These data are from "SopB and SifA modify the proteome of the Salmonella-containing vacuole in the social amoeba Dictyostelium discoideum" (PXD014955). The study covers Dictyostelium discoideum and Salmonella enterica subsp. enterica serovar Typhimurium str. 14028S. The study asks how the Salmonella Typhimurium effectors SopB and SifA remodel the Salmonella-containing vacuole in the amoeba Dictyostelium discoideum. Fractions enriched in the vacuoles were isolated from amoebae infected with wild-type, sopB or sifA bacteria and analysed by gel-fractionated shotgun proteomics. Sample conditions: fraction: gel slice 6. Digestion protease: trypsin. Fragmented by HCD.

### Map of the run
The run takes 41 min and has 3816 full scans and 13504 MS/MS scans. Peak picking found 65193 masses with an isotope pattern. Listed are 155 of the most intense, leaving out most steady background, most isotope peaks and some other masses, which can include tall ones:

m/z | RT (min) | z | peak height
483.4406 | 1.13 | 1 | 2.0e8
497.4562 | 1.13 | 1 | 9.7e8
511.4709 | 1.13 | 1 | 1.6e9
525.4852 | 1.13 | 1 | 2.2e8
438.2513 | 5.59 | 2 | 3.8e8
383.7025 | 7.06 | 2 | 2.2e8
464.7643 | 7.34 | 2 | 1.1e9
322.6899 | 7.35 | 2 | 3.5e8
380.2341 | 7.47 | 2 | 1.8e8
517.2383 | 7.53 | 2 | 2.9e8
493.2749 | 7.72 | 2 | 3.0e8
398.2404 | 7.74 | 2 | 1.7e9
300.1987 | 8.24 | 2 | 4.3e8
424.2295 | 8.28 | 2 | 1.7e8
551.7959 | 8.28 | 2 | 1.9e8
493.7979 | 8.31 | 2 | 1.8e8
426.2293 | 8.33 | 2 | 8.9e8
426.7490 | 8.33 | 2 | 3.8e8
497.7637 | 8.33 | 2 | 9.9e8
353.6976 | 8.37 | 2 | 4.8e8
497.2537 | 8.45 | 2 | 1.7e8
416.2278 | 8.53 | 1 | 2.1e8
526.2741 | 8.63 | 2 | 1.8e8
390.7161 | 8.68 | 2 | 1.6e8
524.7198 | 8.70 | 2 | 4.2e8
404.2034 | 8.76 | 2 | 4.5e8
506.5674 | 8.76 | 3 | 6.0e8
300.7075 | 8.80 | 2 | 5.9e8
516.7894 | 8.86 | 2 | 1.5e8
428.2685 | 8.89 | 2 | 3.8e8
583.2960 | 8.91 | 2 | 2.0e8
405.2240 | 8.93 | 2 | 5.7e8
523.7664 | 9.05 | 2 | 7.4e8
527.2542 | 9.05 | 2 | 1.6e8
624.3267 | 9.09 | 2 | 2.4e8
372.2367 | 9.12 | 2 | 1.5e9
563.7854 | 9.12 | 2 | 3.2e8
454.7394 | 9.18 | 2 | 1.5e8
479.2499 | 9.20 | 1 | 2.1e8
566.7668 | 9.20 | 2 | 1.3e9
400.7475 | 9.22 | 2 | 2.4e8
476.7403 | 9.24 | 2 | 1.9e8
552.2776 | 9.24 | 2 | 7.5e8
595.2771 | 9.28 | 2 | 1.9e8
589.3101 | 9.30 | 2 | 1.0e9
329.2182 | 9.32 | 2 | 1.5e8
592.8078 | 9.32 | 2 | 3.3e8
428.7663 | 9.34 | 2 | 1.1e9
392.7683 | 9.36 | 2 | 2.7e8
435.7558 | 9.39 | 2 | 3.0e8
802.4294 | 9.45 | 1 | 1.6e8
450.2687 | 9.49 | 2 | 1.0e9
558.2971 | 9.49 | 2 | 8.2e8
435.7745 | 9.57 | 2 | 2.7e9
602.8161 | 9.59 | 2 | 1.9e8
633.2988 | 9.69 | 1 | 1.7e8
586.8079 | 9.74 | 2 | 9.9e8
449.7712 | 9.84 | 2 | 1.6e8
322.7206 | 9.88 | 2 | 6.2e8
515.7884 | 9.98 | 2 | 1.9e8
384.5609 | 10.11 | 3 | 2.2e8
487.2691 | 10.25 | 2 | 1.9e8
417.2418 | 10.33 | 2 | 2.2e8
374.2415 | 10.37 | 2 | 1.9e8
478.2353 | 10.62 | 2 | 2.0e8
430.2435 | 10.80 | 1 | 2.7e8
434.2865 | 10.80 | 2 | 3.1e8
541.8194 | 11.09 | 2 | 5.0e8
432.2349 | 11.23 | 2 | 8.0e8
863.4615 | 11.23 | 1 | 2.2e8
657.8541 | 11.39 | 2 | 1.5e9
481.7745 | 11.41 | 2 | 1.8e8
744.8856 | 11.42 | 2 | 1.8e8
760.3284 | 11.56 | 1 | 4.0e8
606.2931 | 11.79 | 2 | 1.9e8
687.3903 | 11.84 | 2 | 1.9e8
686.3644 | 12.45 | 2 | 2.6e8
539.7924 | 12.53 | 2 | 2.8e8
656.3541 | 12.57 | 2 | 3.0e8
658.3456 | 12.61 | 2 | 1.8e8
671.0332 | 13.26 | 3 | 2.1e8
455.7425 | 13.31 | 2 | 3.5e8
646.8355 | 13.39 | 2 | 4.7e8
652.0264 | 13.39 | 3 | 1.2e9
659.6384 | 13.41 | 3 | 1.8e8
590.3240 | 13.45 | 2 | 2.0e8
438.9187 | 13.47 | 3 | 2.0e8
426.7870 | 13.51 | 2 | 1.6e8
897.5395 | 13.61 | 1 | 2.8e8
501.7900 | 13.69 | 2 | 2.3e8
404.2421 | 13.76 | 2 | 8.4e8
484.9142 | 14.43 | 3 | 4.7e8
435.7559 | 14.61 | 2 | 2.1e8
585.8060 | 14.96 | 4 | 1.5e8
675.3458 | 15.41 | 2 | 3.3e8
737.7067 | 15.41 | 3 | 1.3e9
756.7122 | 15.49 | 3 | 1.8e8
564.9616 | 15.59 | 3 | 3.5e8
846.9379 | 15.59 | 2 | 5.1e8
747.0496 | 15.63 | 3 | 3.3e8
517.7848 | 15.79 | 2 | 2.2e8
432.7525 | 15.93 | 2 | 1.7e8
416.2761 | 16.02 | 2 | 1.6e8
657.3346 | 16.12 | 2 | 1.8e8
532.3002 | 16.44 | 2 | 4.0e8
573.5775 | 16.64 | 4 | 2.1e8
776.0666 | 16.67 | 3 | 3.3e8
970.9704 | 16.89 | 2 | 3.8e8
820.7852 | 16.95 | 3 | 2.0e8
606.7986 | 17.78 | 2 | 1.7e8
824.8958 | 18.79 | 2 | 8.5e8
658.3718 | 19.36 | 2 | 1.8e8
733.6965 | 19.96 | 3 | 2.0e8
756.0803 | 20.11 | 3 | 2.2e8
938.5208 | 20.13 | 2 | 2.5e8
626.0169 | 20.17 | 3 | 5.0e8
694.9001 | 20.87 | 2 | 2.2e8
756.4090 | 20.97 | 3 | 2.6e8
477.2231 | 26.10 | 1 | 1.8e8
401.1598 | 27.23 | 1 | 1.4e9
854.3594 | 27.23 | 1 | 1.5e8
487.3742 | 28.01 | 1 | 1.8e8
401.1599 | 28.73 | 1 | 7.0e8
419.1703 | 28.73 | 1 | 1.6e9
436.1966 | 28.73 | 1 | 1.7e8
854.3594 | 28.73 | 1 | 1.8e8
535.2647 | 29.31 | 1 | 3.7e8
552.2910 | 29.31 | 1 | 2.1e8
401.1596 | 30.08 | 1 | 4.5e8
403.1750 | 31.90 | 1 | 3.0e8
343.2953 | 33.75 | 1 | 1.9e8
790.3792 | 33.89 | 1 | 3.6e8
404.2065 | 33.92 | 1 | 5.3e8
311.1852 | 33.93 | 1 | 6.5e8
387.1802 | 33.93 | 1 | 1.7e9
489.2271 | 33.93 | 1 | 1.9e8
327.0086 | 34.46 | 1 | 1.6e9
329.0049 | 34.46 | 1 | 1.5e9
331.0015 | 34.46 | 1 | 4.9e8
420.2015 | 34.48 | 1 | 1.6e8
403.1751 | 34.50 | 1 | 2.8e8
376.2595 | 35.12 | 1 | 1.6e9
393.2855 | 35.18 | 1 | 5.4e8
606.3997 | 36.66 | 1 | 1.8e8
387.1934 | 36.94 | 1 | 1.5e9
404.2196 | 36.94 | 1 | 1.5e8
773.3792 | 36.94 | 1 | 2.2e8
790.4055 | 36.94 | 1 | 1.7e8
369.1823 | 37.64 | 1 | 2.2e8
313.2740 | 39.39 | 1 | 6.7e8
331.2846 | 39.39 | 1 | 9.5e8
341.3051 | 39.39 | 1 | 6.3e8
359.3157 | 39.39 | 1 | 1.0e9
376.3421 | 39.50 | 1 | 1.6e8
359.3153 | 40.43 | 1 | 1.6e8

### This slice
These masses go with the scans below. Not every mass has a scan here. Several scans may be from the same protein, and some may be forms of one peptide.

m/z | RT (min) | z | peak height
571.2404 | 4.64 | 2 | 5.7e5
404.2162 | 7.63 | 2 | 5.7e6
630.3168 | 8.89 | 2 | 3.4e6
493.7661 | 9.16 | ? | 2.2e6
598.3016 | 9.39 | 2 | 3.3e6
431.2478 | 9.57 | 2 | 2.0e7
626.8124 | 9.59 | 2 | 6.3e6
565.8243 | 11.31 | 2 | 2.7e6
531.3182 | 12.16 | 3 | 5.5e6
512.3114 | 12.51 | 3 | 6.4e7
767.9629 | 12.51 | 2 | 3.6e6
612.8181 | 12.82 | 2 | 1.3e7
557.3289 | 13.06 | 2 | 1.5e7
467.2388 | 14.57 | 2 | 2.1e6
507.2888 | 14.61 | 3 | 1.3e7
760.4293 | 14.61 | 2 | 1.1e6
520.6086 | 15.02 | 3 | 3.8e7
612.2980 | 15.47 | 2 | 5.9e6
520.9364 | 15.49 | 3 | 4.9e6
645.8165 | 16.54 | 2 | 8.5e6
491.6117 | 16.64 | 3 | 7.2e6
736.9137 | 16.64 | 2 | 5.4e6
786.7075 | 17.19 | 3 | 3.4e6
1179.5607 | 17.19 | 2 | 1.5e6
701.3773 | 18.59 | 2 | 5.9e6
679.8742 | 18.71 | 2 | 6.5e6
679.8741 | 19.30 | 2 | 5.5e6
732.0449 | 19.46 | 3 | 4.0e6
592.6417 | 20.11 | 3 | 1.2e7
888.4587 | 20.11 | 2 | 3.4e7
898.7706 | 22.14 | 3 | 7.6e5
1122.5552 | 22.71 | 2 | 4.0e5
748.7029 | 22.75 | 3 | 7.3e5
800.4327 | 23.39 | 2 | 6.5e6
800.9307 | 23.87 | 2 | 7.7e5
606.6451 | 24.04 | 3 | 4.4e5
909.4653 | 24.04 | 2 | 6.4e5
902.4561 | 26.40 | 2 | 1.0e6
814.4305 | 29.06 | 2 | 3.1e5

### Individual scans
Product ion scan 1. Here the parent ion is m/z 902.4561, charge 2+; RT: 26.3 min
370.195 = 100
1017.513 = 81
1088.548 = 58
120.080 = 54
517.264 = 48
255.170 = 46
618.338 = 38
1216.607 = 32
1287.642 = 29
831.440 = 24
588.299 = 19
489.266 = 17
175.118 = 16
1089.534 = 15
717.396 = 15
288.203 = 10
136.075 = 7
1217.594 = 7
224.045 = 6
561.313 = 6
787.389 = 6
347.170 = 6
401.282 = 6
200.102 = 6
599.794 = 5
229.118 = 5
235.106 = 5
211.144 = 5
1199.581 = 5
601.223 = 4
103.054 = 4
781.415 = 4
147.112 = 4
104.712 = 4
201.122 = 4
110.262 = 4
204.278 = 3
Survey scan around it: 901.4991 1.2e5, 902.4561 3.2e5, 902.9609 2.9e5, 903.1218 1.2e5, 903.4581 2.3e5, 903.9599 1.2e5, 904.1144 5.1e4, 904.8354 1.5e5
Fragment annotation: y1 175.118, y2 288.203, y3 401.282, y4 561.313, y5 618.338, y6 717.396, y7 831.440, y9 1017.513, y10 1088.548, y11 1216.607, y12 1287.642, b2 255.170, b3 370.195, b4 517.264, b5 588.299, b7 787.389, y11-NH3 1199.581, y11-H2O^2 599.794, a4 489.266, internal AQ 200.102, internal LD-CO 201.122, internal LD 229.118, internal FAQ 347.170, imm. F 120.080
Peptide matches: {"[+27.9949]-LLDFAQAGENVGC[+57.0215]LLR": 0.90}
From: Elongation factor Tu, mitochondrial (tufm, Q54HB2)

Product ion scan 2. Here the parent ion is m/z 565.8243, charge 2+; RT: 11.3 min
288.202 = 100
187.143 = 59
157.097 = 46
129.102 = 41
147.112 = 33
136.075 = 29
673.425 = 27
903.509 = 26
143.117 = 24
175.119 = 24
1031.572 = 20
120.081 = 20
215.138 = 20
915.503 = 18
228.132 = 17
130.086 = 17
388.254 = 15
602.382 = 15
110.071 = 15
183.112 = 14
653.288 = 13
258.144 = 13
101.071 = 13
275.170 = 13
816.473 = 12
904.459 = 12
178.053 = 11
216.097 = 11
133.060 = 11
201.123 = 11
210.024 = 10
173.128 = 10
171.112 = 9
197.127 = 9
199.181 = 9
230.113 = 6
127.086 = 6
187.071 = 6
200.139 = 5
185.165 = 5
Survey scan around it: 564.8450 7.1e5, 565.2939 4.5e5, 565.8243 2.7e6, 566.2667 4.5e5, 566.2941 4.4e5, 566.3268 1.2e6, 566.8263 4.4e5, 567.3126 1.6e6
Fragment annotation: y1 147.112, y2 275.170, y3 388.254, y5 602.382, y6 673.425, y7 816.473, y8 903.509, y10 1031.572, b2 157.097, b3 228.132, y1-NH3 130.086, y2-NH3 258.144, a2 129.102, a3 200.139, internal GAS 216.097, imm. Q 101.071
Peptide matches: {"VGASE[+14.0157]ATLLQK": 0.90}
From: Large ribosomal subunit protein uL10 (rplp0, P22685)

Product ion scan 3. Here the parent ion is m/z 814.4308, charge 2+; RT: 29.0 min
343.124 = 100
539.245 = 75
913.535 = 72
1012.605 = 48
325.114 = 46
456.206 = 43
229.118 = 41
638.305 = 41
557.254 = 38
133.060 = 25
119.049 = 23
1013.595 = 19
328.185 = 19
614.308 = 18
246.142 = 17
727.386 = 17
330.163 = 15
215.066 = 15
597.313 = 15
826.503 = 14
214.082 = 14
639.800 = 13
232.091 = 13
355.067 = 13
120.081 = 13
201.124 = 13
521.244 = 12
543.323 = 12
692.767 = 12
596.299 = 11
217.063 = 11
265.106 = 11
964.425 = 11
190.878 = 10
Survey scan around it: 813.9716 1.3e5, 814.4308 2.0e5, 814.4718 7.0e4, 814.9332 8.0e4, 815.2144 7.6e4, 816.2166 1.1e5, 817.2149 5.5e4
Fragment annotation: y1 133.060, y2 246.142, b2 215.066, b3 343.124, b4 456.206, b5 557.254, y2-NH3 229.118, b3-H2O 325.114, b5-H2O 539.245, b6-H2O 638.305, internal TV 201.124, internal ISE 330.163
Peptide matches: {"[+27.9949]-EGQLTVGAGVISEILN": 0.40}
From: Elongation factor Tu, mitochondrial (tufm, Q54HB2), if the peptide is right

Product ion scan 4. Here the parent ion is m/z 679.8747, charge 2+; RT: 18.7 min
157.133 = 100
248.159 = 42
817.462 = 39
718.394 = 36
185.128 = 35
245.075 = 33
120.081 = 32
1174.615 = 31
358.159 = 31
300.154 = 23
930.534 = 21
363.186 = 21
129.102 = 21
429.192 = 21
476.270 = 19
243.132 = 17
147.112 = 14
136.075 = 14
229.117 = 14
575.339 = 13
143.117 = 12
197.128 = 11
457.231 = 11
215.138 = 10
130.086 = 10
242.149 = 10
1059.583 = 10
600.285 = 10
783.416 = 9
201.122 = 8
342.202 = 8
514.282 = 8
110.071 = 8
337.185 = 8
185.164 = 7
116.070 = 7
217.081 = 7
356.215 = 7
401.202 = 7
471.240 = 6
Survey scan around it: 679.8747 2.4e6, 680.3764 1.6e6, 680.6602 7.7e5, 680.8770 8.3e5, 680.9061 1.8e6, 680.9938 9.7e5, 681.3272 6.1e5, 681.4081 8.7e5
Fragment annotation: y1 147.112, y2 248.159, y3 363.186, y4 476.270, y5 575.339, y6 718.394, y7 817.462, y9 1059.583, y10 1174.615, b2 185.128, b3 300.154, b4 429.192, y1-H2O 129.102, y1-NH3 130.086, a2 157.133, a4 401.202, internal ID-CO 201.122, internal EL-CO 215.138, internal DT 217.081, internal ID 229.117, internal EL 243.132, internal DE 245.075, internal ELV 342.202, internal LVE[+14.0157] 356.215, internal IDE 358.159, internal IDEL 471.240
Peptide matches: {"AIDELVE[+14.0157]VLDTK": 0.90}
From: Elongation factor Tu, mitochondrial (tufm, Q54HB2)

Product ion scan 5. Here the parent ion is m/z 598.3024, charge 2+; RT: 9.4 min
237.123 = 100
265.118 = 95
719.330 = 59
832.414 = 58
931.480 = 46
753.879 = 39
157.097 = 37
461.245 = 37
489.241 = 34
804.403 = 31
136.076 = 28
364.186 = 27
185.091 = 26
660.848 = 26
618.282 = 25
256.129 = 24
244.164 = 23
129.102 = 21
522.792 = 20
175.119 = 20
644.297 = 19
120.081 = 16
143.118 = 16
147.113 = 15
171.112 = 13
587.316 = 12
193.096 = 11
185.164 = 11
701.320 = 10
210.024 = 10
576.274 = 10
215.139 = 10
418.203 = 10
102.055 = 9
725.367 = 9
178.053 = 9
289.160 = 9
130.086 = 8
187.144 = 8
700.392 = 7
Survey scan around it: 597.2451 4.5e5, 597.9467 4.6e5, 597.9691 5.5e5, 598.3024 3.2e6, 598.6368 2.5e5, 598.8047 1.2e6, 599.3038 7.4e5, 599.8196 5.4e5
Fragment annotation: y1 175.119, y3 289.160, y4 418.203, y5 489.241, y6 618.282, y7 719.330, y8 832.414, y9 931.480, b2 265.118, b3 364.186, y7-H2O 701.320, a2 237.123, internal LT-CO 187.144, internal LT 215.139, imm. E 102.055, imm. Y 136.076
Peptide matches: {"TYVLTEAEGGR": 0.99}
From: Elongation factor Tu, mitochondrial (tufm, Q54HB2)

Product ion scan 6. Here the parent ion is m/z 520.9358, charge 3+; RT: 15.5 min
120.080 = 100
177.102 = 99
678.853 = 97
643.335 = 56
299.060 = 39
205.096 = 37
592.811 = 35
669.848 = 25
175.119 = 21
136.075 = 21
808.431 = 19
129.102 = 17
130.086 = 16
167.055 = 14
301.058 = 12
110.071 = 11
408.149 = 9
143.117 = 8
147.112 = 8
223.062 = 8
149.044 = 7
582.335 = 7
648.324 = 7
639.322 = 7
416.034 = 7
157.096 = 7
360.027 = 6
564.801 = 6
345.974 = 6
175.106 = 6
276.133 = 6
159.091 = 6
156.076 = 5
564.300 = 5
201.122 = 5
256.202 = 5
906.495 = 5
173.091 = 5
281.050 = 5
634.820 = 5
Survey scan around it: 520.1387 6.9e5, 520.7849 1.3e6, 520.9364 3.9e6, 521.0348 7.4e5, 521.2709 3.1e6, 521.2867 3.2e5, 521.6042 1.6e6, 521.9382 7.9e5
Fragment annotation: y1 175.119, y4 582.335, y6 808.431, y8^2 564.300, y9^2 592.811, y10^2 643.335, y11^2 678.853, b2 205.096, b3 276.133, y10-NH3^2 634.820, y11-H2O^2 669.848, a2 177.102, internal AT 173.091, imm. F 120.080, imm. Y 136.075, y8^2 M+1 564.801
Peptide matches: {"GFATGYRPQ[+0.9840]FFIR": 0.95}
From: Elongation factor Tu, mitochondrial (tufm, Q54HB2)

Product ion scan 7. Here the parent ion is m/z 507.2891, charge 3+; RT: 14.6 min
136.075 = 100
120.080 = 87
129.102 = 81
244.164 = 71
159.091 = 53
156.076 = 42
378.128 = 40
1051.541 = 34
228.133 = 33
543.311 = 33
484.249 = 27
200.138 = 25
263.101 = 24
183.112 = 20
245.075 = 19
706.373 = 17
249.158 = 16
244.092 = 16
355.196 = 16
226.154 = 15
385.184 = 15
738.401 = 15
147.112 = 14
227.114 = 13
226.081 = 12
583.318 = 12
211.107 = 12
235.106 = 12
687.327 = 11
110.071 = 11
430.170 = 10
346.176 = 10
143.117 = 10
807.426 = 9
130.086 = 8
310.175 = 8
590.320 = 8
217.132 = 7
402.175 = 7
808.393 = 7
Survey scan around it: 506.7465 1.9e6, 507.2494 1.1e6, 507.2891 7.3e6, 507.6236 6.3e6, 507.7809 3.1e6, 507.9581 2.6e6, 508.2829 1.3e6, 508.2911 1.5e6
Fragment annotation: y1 147.112, y2 244.164, y5 543.311, y6 706.373, y7 807.426, y9 1051.541, y10^2 590.320, b2 228.133, y1-H2O 129.102, y1-NH3 130.086, y3-H2O 355.196, b2-NH3 211.107, b4-H2O^2 226.154, a2 200.138, internal PFT 346.176, imm. F 120.080, imm. Y 136.075
Peptide matches: {"LNIKPFTYGLEPK": 0.99}
From: Large ribosomal subunit protein uL10 (rplp0, P22685)

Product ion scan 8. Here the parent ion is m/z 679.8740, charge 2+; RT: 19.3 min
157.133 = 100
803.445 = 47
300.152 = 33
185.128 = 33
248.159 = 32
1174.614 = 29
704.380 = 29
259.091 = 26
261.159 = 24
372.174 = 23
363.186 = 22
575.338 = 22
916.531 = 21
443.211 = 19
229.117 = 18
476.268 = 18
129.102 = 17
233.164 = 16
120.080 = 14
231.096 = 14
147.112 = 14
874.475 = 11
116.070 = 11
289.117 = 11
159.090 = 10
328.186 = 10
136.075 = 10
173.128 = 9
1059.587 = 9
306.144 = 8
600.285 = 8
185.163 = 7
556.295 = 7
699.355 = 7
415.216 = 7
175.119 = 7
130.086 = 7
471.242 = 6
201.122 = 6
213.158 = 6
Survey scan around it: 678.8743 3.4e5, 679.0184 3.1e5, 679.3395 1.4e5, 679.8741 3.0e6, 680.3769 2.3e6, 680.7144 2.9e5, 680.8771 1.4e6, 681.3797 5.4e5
The same precursor as scan 4. A modification may sit on another residue here, which would move the fragments between the two sites. The peaks in common include scan 4's b3, y1, y2, y3, y4, y5, y9 and y10.
Fragment annotation: y1 147.112, y2 248.159, y3 363.186, y4 476.268, y5 575.338, y6 704.380, y7 803.445, y8 916.531, y9 1059.587, y10 1174.614, b2 185.128, b3 300.152, b4 443.211, b5 556.295, y1-H2O 129.102, y1-NH3 130.086, a2 157.133, a4 415.216, internal LV-CO 185.163, internal ID-CO 201.122, internal LV 213.158, internal ID 229.117, internal DE[+14.0157]-CO 231.096, internal DE[+14.0157] 259.091, internal VEV 328.186, internal IDE[+14.0157] 372.174, internal DE[+14.0157]LV 471.242
Peptide matches: {"AIDE[+14.0157]LVEVLDTK": 0.90}
From: Elongation factor Tu, mitochondrial (tufm, Q54HB2)

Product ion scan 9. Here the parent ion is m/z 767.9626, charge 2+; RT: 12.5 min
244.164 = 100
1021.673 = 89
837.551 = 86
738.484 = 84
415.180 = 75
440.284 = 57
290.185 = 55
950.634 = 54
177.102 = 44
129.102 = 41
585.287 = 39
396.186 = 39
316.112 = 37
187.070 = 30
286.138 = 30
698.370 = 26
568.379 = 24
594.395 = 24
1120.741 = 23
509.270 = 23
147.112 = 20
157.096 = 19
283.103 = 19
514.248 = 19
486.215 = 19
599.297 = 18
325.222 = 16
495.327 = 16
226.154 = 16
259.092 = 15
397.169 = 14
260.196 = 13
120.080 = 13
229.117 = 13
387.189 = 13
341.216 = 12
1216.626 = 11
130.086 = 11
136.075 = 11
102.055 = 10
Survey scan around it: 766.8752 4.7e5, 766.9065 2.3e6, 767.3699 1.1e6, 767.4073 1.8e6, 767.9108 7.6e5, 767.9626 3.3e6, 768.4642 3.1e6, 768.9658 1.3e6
Fragment annotation: y1 147.112, y2 244.164, y4 440.284, y5 568.379, y7 738.484, y8 837.551, y9 950.634, y10 1021.673, y11 1120.741, b2 157.096, b3 286.138, b4 415.180, b5 514.248, b6 585.287, b7 698.370, y1-NH3 130.086, y2-H2O 226.154, y3-H2O 325.222, b4-H2O 397.169, a2 129.102, a4 387.189, internal GE 187.070, internal EV 229.117, internal EE 259.092, internal GEE 316.112, internal AIVG 341.216, imm. E 102.055
Peptide matches: {"VGEEVAIVGIKPVPK": 0.99}
From: Elongation factor Tu, mitochondrial (tufm, Q54HB2)

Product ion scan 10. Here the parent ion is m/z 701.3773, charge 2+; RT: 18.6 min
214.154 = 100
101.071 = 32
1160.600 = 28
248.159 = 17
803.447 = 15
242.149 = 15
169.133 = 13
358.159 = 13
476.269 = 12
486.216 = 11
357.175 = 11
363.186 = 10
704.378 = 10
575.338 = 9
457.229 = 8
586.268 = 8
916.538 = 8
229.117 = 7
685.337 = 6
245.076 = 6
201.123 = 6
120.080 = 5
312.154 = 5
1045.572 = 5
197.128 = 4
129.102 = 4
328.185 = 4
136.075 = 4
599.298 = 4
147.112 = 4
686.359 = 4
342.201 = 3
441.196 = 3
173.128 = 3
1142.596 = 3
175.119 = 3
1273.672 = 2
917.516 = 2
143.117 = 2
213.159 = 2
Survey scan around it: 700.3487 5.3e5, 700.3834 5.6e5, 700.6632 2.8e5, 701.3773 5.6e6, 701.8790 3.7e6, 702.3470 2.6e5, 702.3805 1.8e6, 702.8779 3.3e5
Against scan 4, this peptide measures about 43.01 Da heavier. Shared peaks include that scan's y1, y2, y3, y4 and y5.
Fragment annotation: y1 147.112, y2 248.159, y3 363.186, y4 476.269, y5 575.338, y6 704.378, y7 803.447, y8 916.538, y9 1045.572, y10 1160.600, y11 1273.672, b2 242.149, b3 357.175, b4 486.216, b5 599.298, y1-H2O 129.102, y10-H2O 1142.596, a1 101.071, a2 214.154, internal ID-CO 201.123, internal LV 213.159, internal ID 229.117, internal DE 245.076, internal VEV 328.185, internal ELV 342.201, internal IDE 358.159, internal DELV 457.229
Peptide matches: {"[+57.0215]-AIDELVEVLDTK": 0.80}
From: Elongation factor Tu, mitochondrial (tufm, Q54HB2), if the peptide is right

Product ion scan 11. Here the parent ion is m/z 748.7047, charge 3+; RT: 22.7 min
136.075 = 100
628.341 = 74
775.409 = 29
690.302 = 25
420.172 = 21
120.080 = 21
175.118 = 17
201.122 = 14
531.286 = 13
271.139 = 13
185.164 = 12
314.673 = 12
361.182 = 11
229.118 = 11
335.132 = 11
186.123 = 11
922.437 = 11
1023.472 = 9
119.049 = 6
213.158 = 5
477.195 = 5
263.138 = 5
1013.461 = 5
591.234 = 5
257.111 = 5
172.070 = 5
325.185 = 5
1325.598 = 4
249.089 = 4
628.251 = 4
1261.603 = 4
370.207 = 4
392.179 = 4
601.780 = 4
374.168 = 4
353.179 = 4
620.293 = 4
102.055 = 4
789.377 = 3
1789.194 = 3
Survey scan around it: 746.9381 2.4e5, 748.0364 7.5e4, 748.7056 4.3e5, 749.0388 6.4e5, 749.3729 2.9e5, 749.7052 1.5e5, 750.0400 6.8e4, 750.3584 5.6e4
Fragment annotation: y1 175.118, y3 361.182, y5 531.286, y6 628.341, y6^2 314.673, y7 775.409, b2 229.118, b3 392.179, b3-H2O 374.168, a2 201.122, internal VL-CO 185.164, internal VL 213.158, imm. F 120.080, imm. Y 136.075
Peptide matches: {"DLYDNVVLSGGTTMFPGIADR at M+3": 0.90}
From: Actin-17 (act17, Q554S6)

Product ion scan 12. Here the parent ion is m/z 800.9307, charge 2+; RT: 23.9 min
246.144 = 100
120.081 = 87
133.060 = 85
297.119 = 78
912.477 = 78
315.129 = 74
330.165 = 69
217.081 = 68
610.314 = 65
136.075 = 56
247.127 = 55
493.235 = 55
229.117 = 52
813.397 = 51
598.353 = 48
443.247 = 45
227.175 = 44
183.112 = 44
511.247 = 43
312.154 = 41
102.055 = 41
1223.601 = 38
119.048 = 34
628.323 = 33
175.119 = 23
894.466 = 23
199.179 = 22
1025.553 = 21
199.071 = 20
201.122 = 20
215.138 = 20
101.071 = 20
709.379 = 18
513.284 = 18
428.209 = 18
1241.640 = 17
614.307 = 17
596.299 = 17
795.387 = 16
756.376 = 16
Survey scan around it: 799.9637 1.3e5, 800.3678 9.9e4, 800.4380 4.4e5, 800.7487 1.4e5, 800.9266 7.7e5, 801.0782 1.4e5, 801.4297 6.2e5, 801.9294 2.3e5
Fragment annotation: y1 133.060, y2 246.144, b3 315.129, b4 428.209, b6 628.323, b8 756.376, b9 813.397, b10 912.477, b11 1025.553, b13 1241.640, y2-NH3 229.117, b3-H2O 297.119, b5-H2O 511.247, b6-H2O 610.314, b9-H2O 795.387, b10-H2O 894.466, b13-H2O 1223.601, a1 102.055, internal TV-H2O 183.112, internal SE-H2O 199.071, internal IL-CO 199.179, internal TV 201.122, internal LT 215.138, internal SE 217.081, internal IL 227.175, internal ISE-H2O 312.154, internal ISE 330.165, internal ISEI 443.247, imm. Q 101.071
Peptide matches: {"EGQLTVGAGVISEILN at M+1": 0.99}
From: Elongation factor Tu, mitochondrial (tufm, Q54HB2)

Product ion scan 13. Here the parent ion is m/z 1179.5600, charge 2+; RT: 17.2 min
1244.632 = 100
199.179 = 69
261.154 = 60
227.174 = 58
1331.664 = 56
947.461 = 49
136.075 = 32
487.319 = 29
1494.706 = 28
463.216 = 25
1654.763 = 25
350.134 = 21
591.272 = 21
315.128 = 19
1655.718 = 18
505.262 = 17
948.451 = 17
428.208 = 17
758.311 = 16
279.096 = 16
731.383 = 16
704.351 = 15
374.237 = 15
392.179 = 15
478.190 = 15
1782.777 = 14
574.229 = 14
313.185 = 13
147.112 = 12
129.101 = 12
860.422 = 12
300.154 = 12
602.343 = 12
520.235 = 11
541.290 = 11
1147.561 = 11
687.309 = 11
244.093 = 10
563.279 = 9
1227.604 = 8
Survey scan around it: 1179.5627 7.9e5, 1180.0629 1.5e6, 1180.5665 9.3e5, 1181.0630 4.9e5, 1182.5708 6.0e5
Fragment annotation: y1 147.112, y2 261.154, y3 374.237, y4 487.319, y5 602.343, y6 731.383, y7 860.422, y8 947.461, y10 1147.561, y11 1244.632, y12 1331.664, y13 1494.706, y14 1654.763, y16 1782.777, b2 227.174, b4 505.262, b7 704.351, y1-H2O 129.101, y11-NH3 1227.604, a2 199.179, internal DAG 244.093, internal YD 279.096, internal DAGA 315.128, internal YDA 350.134, internal IYD 392.179, internal IYDA 463.216, imm. Y 136.075
Peptide matches: {"IIYDAGAC[+57.0215]YSPSISEEDLINK": 0.99}
From: Large ribosomal subunit protein uL10 (rplp0, P22685)

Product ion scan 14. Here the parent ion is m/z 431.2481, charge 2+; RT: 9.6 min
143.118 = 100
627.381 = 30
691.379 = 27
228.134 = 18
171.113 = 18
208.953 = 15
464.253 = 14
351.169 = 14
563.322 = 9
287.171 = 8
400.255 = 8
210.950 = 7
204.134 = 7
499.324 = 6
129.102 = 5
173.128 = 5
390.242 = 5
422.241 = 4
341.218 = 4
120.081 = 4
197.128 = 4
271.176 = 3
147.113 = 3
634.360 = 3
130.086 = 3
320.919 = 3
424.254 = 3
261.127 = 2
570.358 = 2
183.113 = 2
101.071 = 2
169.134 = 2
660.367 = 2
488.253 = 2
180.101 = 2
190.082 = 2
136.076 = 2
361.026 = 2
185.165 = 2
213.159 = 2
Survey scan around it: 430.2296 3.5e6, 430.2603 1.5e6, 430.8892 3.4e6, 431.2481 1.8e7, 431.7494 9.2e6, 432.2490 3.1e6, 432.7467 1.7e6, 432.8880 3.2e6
Fragment annotation: y1 147.113, y2 204.134, y3 351.169, y4 464.253, y5 563.322, y6 634.360, y7 691.379, b2 171.113, b3 228.134, y1-H2O 129.102, y1-NH3 130.086, y3-CH4SO 287.171, y4-CH4SO 400.255, y5-CH4SO 499.324, y6-CH4SO 570.358, y7-CH4SO 627.381, a2 143.118, precursor-H2O^2 422.241, internal VL-CO 185.165, internal VL 213.159, internal LM[+15.9949] 261.127, internal IGAV 341.218
Peptide matches: {"GIGAVLM[+15.9949]GK": 0.99}
From: Large ribosomal subunit protein uL10 (rplp0, P22685)

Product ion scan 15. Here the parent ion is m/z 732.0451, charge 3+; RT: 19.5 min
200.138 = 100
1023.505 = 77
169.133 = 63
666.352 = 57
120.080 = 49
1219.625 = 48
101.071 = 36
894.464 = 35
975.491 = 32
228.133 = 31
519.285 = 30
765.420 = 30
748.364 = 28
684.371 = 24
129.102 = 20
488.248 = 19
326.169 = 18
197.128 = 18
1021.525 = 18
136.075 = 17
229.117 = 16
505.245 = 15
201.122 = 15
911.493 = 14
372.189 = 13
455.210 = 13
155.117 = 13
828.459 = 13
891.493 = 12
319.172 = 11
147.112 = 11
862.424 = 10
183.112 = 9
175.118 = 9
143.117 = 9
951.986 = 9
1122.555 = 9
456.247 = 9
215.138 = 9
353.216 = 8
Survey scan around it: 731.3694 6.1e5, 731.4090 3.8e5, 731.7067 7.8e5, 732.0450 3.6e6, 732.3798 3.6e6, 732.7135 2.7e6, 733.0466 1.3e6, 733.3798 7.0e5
Fragment annotation: y1 175.118, y3 319.172, y5 519.285, y6 666.352, y7 765.420, y8 894.464, y9 1023.505, y11 1219.625, b2 228.133, b7 828.459, b8 975.491, b8^2 488.248, b8-CH4SO 911.493, a1 101.071, a2 200.138, internal PV-CO 169.133, internal SI-H2O 183.112, internal PV 197.128, internal SI 201.122, internal VE 229.117, internal PVE 326.169, internal PVEE 455.210, internal PFLM[+15.9949] 505.245, imm. F 120.080
Peptide matches: {"[+57.0215]-AVDKPFLM[+15.9949]PVEEVFSISGR": 0.60}
From: Elongation factor Tu, mitochondrial (tufm, Q54HB2), if the peptide is right

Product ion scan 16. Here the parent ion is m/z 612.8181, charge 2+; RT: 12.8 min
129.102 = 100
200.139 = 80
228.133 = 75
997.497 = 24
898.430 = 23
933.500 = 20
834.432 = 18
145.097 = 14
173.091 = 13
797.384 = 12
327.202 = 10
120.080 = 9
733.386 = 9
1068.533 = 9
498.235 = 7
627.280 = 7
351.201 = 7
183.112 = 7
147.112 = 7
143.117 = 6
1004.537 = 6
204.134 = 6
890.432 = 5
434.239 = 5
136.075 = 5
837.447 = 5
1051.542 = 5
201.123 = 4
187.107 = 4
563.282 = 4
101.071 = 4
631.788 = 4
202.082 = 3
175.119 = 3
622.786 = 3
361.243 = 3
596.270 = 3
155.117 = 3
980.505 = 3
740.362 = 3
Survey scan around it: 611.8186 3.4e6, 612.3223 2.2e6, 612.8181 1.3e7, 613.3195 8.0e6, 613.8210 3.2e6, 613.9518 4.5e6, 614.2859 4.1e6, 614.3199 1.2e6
Fragment annotation: y1 147.112, y2 204.134, y3 351.201, y4 498.235, y5 627.280, y6 740.362, y7 797.384, y8 898.430, y9 997.497, y10 1068.533, b2 228.133, b3 327.202, y2-NH3 187.107, y4-CH4SO 434.239, y5-CH4SO 563.282, y7-CH4SO 733.386, y8-CH4SO 834.432, y9-CH4SO 933.500, y10-CH4SO 1004.537, a1 129.102, a2 200.139, internal VT-H2O 183.112, internal VT 201.123, imm. F 120.080
Peptide matches: {"[+57.0215]-VAVTGIEM[+15.9949]FGK": 0.70}
From: Elongation factor Tu, mitochondrial (tufm, Q54HB2), if the peptide is right

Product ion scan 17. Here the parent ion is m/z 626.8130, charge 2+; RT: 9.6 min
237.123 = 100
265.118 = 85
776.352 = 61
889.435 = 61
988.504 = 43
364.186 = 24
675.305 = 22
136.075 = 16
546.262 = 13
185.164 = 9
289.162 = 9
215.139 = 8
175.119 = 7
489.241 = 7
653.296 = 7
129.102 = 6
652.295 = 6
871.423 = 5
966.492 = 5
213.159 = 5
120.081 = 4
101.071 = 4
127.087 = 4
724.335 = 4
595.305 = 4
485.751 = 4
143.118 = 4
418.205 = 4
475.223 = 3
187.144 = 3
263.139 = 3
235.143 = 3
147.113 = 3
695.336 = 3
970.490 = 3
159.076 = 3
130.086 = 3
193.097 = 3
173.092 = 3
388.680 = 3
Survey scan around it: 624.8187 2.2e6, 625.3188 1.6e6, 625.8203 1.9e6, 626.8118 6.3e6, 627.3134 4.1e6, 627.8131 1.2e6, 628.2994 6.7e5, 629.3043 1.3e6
Compared with scan 5, the neutral mass is about 57.02 Da heavier. Recurring here: scan 5's b2, b3, y1 and y3. Moved by the same mass: scan 5's y4 to 475.223, y5 to 546.262, y6 to 675.305, y7 to 776.352, y8 to 889.435.
Fragment annotation: y1 175.119, y3 289.162, y4 475.223, y5 546.262, y6 675.305, y7 776.352, y7^2 388.680, y8 889.435, y9 988.504, b2 265.118, b3 364.186, y8-H2O 871.423, y9-H2O 970.490, y9-H2O^2 485.751, a2 237.123, internal VL-CO 185.164, internal LT-CO 187.144, internal VL 213.159, internal LT 215.139, internal YV-CO 235.143, internal YV 263.139, imm. Y 136.075
Peptide matches: {"TYVLTEAE[+57.0215]GGR": 0.55, "TYVLTE[+57.0215]AEGGR": 0.20}
From: Elongation factor Tu, mitochondrial (tufm, Q54HB2), if the peptide is right

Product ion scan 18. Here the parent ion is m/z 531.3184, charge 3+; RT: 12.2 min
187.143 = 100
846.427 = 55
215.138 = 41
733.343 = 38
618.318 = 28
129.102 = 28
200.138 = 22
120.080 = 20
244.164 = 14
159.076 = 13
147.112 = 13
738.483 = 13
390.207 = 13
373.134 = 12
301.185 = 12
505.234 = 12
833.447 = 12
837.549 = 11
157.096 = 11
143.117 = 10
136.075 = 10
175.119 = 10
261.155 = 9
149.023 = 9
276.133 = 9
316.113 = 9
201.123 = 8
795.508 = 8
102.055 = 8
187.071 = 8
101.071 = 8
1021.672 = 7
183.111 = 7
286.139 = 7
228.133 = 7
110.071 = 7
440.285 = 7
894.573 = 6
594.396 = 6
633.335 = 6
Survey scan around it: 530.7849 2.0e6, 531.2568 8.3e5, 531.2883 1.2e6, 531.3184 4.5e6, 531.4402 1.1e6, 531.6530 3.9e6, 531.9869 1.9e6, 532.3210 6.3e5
Against scan 9, the neutral mass is about 57.02 Da heavier. The peaks in common include scan 9's b2, b3, y1, y2, y4, y7, y8 and y10.
Fragment annotation: y1 147.112, y2 244.164, y4 440.285, y7 738.483, y8 837.549, y10 1021.672, b2 157.096, b3 286.139, a2 129.102, imm. E 102.055
Peptide matches: {"VGEE[+57.0215]VAIVGIKPVPK": 0.55, "VGE[+57.0215]EVAIVGIKPVPK": 0.05, "VGEEVAIVGIK[+57.0215]PVPK": 0.05}
From: Elongation factor Tu, mitochondrial (tufm, Q54HB2), if the peptide is right

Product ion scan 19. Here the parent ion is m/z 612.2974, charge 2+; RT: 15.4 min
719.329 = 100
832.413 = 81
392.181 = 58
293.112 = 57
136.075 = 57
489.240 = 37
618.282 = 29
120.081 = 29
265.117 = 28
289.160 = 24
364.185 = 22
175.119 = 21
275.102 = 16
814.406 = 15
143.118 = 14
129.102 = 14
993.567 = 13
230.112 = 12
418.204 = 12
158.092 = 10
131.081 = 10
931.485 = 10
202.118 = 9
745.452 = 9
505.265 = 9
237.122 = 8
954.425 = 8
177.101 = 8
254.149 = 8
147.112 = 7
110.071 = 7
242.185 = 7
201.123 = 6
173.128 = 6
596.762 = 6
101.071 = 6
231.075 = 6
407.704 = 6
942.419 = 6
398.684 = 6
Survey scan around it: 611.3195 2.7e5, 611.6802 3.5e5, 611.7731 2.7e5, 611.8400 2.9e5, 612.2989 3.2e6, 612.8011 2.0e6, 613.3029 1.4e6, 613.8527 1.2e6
Compared with scan 5, this peptide measures about 27.99 Da heavier. The peaks in common include that scan's y1, y3, y4, y5, y6, y7, y8 and y9. Shifted by that mass: scan 5's b2 to 293.112, b3 to 392.181.
Fragment annotation: y1 175.119, y3 289.160, y4 418.204, y5 489.240, y6 618.282, y7 719.329, y8 832.413, y9 931.485, b2 293.112, b3 392.181, b4 505.265, y1-NH3 158.092, y8-H2O 814.406, y8-H2O^2 407.704, b2-H2O 275.102, a2 265.117, a3 364.185, imm. Y 136.075
Peptide matches: {"[+27.9949]-TYVLTEAEGGR": 0.85}
From: Elongation factor Tu, mitochondrial (tufm, Q54HB2)

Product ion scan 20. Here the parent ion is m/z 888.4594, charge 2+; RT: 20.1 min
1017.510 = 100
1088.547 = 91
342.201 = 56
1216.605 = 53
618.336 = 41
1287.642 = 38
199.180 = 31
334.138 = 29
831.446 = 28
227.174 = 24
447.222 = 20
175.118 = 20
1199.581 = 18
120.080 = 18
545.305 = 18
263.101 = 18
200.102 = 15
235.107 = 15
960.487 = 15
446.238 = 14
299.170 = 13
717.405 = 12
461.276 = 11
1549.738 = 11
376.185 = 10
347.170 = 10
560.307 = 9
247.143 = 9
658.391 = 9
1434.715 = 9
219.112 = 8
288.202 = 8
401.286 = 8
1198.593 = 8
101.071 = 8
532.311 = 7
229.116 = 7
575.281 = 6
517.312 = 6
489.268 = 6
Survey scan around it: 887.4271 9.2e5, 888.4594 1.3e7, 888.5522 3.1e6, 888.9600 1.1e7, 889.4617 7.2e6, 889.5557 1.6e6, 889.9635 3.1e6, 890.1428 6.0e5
Compared with scan 1, this peptide measures about 27.99 Da lighter. Recurring here: scan 1's y3, y5, y6, y7, y9, y10, y11 and y12. Shifted by that mass: that scan's b2 to 227.174, b3 to 342.201, b4 to 489.268, b5 to 560.307.
Fragment annotation: y1 175.118, y2 288.202, y3 401.286, y5 618.336, y6 717.405, y7 831.446, y8 960.487, y9 1017.510, y10 1088.547, y11 1216.605, y12 1287.642, y13 1434.715, y14 1549.738, b2 227.174, b3 342.201, b4 489.268, b5 560.307, y11-NH3 1199.581, a2 199.180, a4 461.276, a5 532.311, internal AQ 200.102, internal FA 219.112, internal LD 229.116, internal DF-CO 235.107, internal DF 263.101, internal DFA 334.138, internal FAQ 347.170, internal LDF 376.185, internal LDFA 447.222, imm. Q 101.071, imm. F 120.080
Peptide matches: {"LLDFAQAGENVGC[+57.0215]LLR": 0.99}
From: Elongation factor Tu, mitochondrial (tufm, Q54HB2)

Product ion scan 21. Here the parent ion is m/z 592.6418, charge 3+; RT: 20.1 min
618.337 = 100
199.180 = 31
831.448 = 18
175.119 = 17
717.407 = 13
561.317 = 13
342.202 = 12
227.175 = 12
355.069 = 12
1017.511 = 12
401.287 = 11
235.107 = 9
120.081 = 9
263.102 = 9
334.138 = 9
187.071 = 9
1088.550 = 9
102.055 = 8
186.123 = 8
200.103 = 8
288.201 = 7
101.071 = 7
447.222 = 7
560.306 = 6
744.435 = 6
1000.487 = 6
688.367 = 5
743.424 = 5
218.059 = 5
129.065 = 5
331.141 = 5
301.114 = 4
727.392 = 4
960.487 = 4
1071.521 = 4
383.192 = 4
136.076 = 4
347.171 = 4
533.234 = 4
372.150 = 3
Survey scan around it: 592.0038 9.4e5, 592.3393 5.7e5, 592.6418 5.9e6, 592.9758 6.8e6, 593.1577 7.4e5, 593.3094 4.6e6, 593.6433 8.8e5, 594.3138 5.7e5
Same neutral mass as scan 20, in a different charge state and at about the same time. Shared peaks include scan 20's y2, y3, y5, y6, y7, y8, y9 and y10.
Fragment annotation: y1 175.119, y2 288.201, y3 401.287, y4 561.317, y5 618.337, y6 717.407, y7 831.448, y8 960.487, y9 1017.511, y10 1088.550, b2 227.175, b3 342.202, b5 560.306, b6 688.367, y9-NH3 1000.487, y10-NH3 1071.521, a2 199.180, internal AG 129.065, internal GE 187.071, internal AQ 200.103, internal GC[+57.0215] 218.059, internal DF-CO 235.107, internal DF 263.102, internal GEN 301.114, internal GC[+57.0215]L 331.141, internal DFA 334.138, internal FAQ 347.171, internal AGEN 372.150, internal LDFA 447.222, imm. Q 101.071, imm. E 102.055, imm. F 120.081
Peptide matches: {"LLDFAQAGENVGC[+57.0215]LLR": 0.99}
From: Elongation factor Tu, mitochondrial (tufm, Q54HB2)

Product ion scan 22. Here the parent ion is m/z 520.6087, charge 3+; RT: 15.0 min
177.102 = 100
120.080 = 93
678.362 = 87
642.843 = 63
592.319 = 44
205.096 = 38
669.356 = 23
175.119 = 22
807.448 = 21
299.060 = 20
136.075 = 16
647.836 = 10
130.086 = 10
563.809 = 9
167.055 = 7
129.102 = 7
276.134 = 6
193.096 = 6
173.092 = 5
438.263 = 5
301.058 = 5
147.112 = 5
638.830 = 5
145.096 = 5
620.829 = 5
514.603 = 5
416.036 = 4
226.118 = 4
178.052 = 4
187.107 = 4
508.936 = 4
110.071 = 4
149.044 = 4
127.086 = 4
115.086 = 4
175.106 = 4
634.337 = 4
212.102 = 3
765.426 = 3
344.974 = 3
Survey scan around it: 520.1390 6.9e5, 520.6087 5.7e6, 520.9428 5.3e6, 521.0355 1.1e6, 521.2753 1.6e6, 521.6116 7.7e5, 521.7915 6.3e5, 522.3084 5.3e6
Relative to scan 6, the neutral mass is about 0.98 Da lighter. Shared peaks include that scan's b2, b3 and y1. Shifted by that mass, divided by the ion's charge: that scan's y6 to 807.448, y8^2 to 563.809, y9^2 to 592.319, y10^2 to 642.843, y11^2 to 678.362.
Fragment annotation: y1 175.119, y6 807.448, y8^2 563.809, y9^2 592.319, y10^2 642.843, y11^2 678.362, b2 205.096, b3 276.134, y11-H2O^2 669.356, a2 177.102, precursor-H2O^3 514.603, internal AT-CO 145.096, internal AT 173.092, internal PQ 226.118, imm. F 120.080, imm. Y 136.075
Peptide matches: {"GFATGYRPQFFIR": 0.99}
From: Elongation factor Tu, mitochondrial (tufm, Q54HB2)

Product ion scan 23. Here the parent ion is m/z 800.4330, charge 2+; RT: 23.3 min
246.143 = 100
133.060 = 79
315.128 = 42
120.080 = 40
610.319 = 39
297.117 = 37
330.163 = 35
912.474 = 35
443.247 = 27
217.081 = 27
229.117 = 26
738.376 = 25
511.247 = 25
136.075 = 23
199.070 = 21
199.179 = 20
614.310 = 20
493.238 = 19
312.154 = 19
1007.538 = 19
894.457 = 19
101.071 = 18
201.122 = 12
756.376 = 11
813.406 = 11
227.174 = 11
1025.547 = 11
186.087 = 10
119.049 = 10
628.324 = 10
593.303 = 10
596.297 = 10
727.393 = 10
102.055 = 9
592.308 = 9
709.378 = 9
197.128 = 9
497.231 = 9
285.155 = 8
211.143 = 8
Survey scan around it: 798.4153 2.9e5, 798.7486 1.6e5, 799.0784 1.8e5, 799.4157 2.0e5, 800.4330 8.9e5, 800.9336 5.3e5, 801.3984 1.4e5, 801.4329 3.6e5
Fragment annotation: y1 133.060, y2 246.143, b3 315.128, b6 628.324, b8 756.376, b9 813.406, b10 912.474, b11 1025.547, y2-NH3 229.117, b3-H2O 297.117, b5-H2O 511.247, b6-H2O 610.319, b8-H2O 738.376, b10-H2O 894.457, b11-H2O 1007.538, a1 102.055, internal GQ 186.087, internal SE-H2O 199.070, internal IL-CO 199.179, internal TV 201.122, internal SE 217.081, internal IL 227.174, internal VGAG 285.155, internal ISE-H2O 312.154, internal ISE 330.163, internal ISEI 443.247, imm. Q 101.071
Peptide matches: {"EGQLTVGAGVISEILN": 0.99}
From: Elongation factor Tu, mitochondrial (tufm, Q54HB2)

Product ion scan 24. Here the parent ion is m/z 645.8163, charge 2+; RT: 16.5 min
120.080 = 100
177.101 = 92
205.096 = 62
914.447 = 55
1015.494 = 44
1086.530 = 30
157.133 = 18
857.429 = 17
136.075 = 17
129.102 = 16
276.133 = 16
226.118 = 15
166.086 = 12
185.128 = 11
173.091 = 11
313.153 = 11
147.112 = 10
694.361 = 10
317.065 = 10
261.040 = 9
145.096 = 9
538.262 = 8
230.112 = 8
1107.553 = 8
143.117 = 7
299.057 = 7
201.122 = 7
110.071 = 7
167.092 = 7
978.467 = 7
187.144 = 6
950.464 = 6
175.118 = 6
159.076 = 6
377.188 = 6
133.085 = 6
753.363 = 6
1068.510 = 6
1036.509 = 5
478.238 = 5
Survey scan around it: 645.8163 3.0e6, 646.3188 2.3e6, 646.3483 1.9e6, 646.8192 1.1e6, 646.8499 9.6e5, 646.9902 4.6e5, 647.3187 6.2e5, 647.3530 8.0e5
Compared with scan 22, the neutral mass is about 269.19 Da lighter. Shared peaks include scan 22's b2 and b3. Moved by the same mass: that scan's y6 to 538.262 (y4 here).
Fragment annotation: y1 166.086, y2 313.153, y4 538.262, y5 694.361, y6 857.429, y7 914.447, y8 1015.494, y9 1086.530, b2 205.096, b3 276.133, b7 753.363, b7^2 377.188, b9 978.467, y9-H2O 1068.510, a2 177.101, internal AT-CO 145.096, internal TG 159.076, internal AT 173.091, internal PQ 226.118, internal ATG 230.112, internal TGYR 478.238, imm. F 120.080, imm. Y 136.075
Peptide matches: {"GFATGYRPQFF": 0.99}
From: Elongation factor Tu, mitochondrial (tufm, Q54HB2)

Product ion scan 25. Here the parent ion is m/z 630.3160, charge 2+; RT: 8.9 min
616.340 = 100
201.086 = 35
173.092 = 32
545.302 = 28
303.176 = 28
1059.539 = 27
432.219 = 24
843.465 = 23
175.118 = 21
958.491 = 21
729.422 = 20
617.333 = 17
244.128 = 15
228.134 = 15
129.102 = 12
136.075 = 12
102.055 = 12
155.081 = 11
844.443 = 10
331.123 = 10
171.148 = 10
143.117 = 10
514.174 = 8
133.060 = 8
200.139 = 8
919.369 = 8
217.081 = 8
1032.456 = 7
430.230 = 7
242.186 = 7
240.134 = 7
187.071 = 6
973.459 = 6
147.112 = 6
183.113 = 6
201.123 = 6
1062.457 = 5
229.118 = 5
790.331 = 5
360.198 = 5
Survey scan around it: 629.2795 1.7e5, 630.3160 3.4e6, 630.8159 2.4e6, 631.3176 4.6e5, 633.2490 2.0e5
Fragment annotation: y1 175.118, y2 303.176, y3 432.219, y4 545.302, y5 616.340, y6 729.422, y7 843.465, y8 958.491, y9 1059.539, b2 201.086, b5-NH3 514.174, a2 173.092, internal NI-CO 200.139, internal TD 217.081, internal NI 228.134, internal TDN 331.123, imm. E 102.055
Peptide matches: {"AETDNIALEQR": 0.99}
From: Vacuolin-A (vacA, O15706)

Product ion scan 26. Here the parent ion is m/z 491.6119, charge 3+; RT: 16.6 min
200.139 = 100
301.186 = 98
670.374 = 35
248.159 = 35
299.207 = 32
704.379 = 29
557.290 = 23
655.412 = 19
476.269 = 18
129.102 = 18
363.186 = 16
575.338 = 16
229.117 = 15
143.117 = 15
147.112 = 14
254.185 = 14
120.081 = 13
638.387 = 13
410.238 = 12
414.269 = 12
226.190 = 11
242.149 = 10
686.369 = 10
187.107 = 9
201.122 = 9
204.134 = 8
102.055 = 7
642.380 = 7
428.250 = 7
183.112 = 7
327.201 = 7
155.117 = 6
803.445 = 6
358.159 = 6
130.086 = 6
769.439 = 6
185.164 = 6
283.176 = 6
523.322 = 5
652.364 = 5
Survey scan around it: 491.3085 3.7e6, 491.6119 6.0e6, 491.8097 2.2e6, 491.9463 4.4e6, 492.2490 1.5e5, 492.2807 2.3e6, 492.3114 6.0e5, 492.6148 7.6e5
Relative to scan 4, the neutral mass is about 114.08 Da heavier. The peaks in common include scan 4's y1, y2, y3, y4 and y5.
Fragment annotation: y1 147.112, y2 248.159, y3 363.186, y4 476.269, y5 575.338, y6 704.379, y7 803.445, b2 200.139, b4 428.250, b5 557.290, b6 670.374, b7 769.439, y1-H2O 129.102, y1-NH3 130.086, y6-H2O 686.369, b2-NH3 183.112, b4-H2O 410.238, b6-H2O 652.364, a6 642.380, internal ID-CO 201.122, internal ID 229.117, internal IDE 358.159, imm. E 102.055
Peptide matches: {"KAIDELVEVLDTK": 0.99}
From: Elongation factor Tu, mitochondrial (tufm, Q54HB2)

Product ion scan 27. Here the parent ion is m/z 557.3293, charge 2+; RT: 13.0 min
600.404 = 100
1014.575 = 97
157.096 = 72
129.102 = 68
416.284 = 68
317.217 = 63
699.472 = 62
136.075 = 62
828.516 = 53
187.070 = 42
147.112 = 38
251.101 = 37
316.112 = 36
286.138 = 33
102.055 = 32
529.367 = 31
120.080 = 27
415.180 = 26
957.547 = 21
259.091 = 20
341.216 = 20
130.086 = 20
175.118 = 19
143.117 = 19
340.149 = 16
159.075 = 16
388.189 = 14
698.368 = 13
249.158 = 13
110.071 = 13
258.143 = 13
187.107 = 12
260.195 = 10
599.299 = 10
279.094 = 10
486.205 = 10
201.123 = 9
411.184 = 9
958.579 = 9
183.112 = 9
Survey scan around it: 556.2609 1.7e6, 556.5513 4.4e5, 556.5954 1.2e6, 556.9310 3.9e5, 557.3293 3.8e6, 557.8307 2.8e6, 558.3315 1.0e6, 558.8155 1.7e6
Relative to scan 9, this peptide measures about 421.27 Da lighter. Recurring here: scan 9's b2, b3, b4, b7 and y1. Shifted by that mass: scan 9's y7 to 317.217 (y3 here), y8 to 416.284 (y4 here), y9 to 529.367 (y5 here), y10 to 600.404 (y6 here), y11 to 699.472 (y7 here).
Fragment annotation: y1 147.112, y2 260.195, y3 317.217, y4 416.284, y5 529.367, y6 600.404, y7 699.472, y8 828.516, y9 957.547, y10 1014.575, b2 157.096, b3 286.138, b4 415.180, b7 698.368, y1-NH3 130.086, a2 129.102, a3 258.143, internal GE-CO 159.075, internal GE 187.070, internal EE 259.091, internal GEE 316.112, internal AIVG 341.216, imm. E 102.055
Peptide matches: {"VGEEVAIVGIK": 0.99}
From: Elongation factor Tu, mitochondrial (tufm, Q54HB2)

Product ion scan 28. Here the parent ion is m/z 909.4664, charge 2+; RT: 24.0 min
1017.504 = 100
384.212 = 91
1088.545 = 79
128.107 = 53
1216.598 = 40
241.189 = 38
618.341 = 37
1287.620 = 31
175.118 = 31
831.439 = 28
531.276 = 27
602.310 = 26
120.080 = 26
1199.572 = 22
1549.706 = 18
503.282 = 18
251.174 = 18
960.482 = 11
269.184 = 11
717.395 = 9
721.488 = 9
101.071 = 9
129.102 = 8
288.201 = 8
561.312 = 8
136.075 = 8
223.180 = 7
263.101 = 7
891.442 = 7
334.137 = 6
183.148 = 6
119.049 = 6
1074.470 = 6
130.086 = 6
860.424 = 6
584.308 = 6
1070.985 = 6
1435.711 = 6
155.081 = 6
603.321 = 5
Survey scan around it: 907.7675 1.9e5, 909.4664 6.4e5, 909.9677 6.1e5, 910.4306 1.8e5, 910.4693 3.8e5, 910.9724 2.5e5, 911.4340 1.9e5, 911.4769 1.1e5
Compared with scan 20, this peptide measures about 42.01 Da heavier. Shared peaks include scan 20's y6, y7, y8, y9, y10, y11, y12 and y14. Moved by the same mass: scan 20's b2 to 269.184, b3 to 384.212, b4 to 531.276, b5 to 602.310.
Fragment annotation: y1 175.118, y2 288.201, y4 561.312, y5 618.341, y6 717.395, y7 831.439, y8 960.482, y9 1017.504, y10 1088.545, y11 1216.598, y12 1287.620, y14 1549.706, b2 269.184, b3 384.212, b4 531.276, b5 602.310, y11-NH3 1199.572, b2-H2O 251.174, b5-H2O 584.308, a1 128.107, a2 241.189, a4 503.282, internal DF 263.101, internal DFA 334.137, imm. Q 101.071, imm. F 120.080
Peptide matches: {"[+42.0106]-LLDFAQAGENVGC[+57.0215]LLR": 0.85}
From: Elongation factor Tu, mitochondrial (tufm, Q54HB2)

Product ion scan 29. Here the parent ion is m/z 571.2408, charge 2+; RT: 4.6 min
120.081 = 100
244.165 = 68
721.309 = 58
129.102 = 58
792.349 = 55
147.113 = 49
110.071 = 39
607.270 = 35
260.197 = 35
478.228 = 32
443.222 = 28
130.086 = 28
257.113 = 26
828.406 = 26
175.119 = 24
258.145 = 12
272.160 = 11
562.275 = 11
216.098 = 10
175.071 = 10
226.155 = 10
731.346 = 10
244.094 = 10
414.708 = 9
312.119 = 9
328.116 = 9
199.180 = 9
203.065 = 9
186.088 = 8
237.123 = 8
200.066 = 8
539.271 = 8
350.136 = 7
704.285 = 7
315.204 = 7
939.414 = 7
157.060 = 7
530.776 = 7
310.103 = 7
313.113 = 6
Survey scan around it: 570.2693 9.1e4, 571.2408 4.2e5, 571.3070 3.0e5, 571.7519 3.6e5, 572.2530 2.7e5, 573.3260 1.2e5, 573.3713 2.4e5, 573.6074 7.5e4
Fragment annotation: y1 175.119, y4 478.228, y5 607.270, y6 721.309, y7 792.349, y8 939.414, b2 203.065, b3 350.136, y6-NH3 704.285, a2 175.071, imm. F 120.081
Peptide matches: {"SDFANESSER": 0.95}
From: Vacuolin-A (vacA, O15706)

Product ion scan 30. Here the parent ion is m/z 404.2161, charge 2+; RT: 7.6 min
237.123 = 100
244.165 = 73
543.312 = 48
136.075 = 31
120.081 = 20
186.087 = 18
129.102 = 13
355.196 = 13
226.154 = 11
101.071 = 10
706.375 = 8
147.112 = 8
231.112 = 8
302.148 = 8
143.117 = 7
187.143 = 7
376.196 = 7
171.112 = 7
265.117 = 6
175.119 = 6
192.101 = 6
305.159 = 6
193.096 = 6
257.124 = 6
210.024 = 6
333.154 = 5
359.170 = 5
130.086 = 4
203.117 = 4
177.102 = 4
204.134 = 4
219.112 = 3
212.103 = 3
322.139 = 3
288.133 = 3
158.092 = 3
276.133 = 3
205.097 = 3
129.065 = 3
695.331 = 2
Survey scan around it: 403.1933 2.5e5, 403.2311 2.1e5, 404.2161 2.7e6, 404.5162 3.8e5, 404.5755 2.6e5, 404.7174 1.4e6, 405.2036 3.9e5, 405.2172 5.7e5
Compared with scan 7, this peptide measures about 712.43 Da lighter. Recurring here: scan 7's y1, y2, y5 and y6.
Fragment annotation: y1 147.112, y2 244.165, y5 543.312, y6 706.375, b2 265.117, b3 322.139, y1-H2O 129.102, y1-NH3 130.086, y2-H2O 226.154, y3-H2O 355.196, a2 237.123, internal GL-CO 143.117, internal GL 171.112, imm. Y 136.075
Peptide matches: {"TYGLEPK": 0.98}
From: Large ribosomal subunit protein uL10 (rplp0, P22685)

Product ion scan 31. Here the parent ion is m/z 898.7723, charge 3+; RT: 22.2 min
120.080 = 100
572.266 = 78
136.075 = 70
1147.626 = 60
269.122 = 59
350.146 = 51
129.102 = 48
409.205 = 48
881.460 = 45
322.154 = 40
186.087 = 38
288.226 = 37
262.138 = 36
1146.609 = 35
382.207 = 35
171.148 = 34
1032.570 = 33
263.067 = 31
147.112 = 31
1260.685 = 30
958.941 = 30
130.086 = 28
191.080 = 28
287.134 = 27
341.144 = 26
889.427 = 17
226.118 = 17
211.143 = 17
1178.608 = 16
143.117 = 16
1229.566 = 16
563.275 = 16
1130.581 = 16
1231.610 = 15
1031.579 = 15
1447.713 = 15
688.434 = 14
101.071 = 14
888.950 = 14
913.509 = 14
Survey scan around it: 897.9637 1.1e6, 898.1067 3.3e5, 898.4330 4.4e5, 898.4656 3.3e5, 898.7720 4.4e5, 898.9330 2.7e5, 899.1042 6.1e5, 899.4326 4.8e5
Fragment annotation: y1 147.112, y2 262.138, y3 409.205, y4 572.266, y7 881.460, y10 1229.566, y12 1447.713, b2 186.087, b3 287.134, b5 563.275, y1-H2O 129.102, y1-NH3 130.086, b3-H2O 269.122, b4-H2O 382.207, internal PL 211.143, internal PQ 226.118, internal PQD 341.144, imm. Q 101.071, imm. F 120.080, imm. Y 136.075
Peptide matches: {"NATLYITPQDAGAFM[+15.9949]NSPLVYFDK at M+2": 0.90}
From: Vacuolin-A (vacA, O15706)

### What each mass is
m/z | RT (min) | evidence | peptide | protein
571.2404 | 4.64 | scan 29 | SDFANESSER | vacA
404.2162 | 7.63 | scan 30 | TYGLEPK | rplp0
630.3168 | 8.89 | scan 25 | AETDNIALEQR | vacA
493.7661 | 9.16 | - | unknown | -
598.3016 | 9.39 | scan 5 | TYVLTEAEGGR | tufm
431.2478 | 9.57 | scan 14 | GIGAVLM[+15.9949]GK | rplp0
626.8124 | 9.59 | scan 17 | TYVLTEAE[+57.0215]GGR (uncertain) | tufm, if the peptide is right
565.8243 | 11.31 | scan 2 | VGASE[+14.0157]ATLLQK | rplp0
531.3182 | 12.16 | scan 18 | VGEE[+57.0215]VAIVGIKPVPK (uncertain) | tufm, if the peptide is right
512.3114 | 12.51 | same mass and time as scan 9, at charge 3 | VGEEVAIVGIKPVPK | tufm
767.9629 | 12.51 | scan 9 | VGEEVAIVGIKPVPK | tufm
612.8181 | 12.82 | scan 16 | [+57.0215]-VAVTGIEM[+15.9949]FGK (uncertain) | tufm, if the peptide is right
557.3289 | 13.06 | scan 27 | VGEEVAIVGIK | tufm
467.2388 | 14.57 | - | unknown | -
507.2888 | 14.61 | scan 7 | LNIKPFTYGLEPK | rplp0
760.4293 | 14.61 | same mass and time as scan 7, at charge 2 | LNIKPFTYGLEPK | rplp0
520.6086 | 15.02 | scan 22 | GFATGYRPQFFIR | tufm
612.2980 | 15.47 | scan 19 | [+27.9949]-TYVLTEAEGGR | tufm
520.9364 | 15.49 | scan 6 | GFATGYRPQ[+0.9840]FFIR | tufm
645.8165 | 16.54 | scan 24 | GFATGYRPQFF | tufm
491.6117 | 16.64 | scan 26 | KAIDELVEVLDTK | tufm
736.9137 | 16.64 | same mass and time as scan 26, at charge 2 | KAIDELVEVLDTK | tufm
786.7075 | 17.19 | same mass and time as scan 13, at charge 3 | IIYDAGAC[+57.0215]YSPSISEEDLINK | rplp0
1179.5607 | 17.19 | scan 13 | IIYDAGAC[+57.0215]YSPSISEEDLINK | rplp0
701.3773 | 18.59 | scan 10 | [+57.0215]-AIDELVEVLDTK (uncertain) | tufm, if the peptide is right
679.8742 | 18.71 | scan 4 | AIDELVE[+14.0157]VLDTK | tufm
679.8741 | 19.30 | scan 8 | AIDE[+14.0157]LVEVLDTK | tufm
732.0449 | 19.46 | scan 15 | [+57.0215]-AVDKPFLM[+15.9949]PVEEVFSISGR (uncertain) | tufm, if the peptide is right
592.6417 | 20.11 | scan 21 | LLDFAQAGENVGC[+57.0215]LLR | tufm
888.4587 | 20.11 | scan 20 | LLDFAQAGENVGC[+57.0215]LLR | tufm
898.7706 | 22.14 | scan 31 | NATLYITPQDAGAFM[+15.9949]NSPLVYFDK at M+2 | vacA
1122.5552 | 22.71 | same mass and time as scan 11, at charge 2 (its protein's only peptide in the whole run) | DLYDNVVLSGGTTMFPGIADR at M+3 | act17 (rests on one peptide)
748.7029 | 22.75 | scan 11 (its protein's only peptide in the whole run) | DLYDNVVLSGGTTMFPGIADR at M+3 | act17 (rests on one peptide)
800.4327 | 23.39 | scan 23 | EGQLTVGAGVISEILN | tufm
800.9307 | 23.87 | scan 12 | EGQLTVGAGVISEILN at M+1 | tufm
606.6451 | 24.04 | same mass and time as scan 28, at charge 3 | [+42.0106]-LLDFAQAGENVGC[+57.0215]LLR | tufm
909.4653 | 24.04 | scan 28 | [+42.0106]-LLDFAQAGENVGC[+57.0215]LLR | tufm
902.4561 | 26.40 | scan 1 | [+27.9949]-LLDFAQAGENVGC[+57.0215]LLR | tufm
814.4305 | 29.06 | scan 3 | [+27.9949]-EGQLTVGAGVISEILN (only a guess) | tufm, if the peptide is right

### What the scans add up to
- Scans 1, 4, 5, 6, 8, 9, 12, 19, 20, 21, 22, 23, 24, 26, 27 and 28: 9 peptides of Elongation factor Tu, mitochondrial (tufm, Q54HB2). These scans cover residues 217-229, 269-283, 295-310, 339-349, 352-364 and 409-424 of its 424 residues. Scans 3, 10, 15, 16, 17 and 18 may belong here too.
- Scans 2, 7, 13, 14 and 30: 5 peptides of Large ribosomal subunit protein uL10 (rplp0, P22685). These scans cover residues 48-56 and 166-210 of its 305 residues.
- Scans 25, 29 and 31: 3 peptides of Vacuolin-A (vacA, O15706). These scans cover residues 52-61, 491-501 and 562-585 of its 598 residues.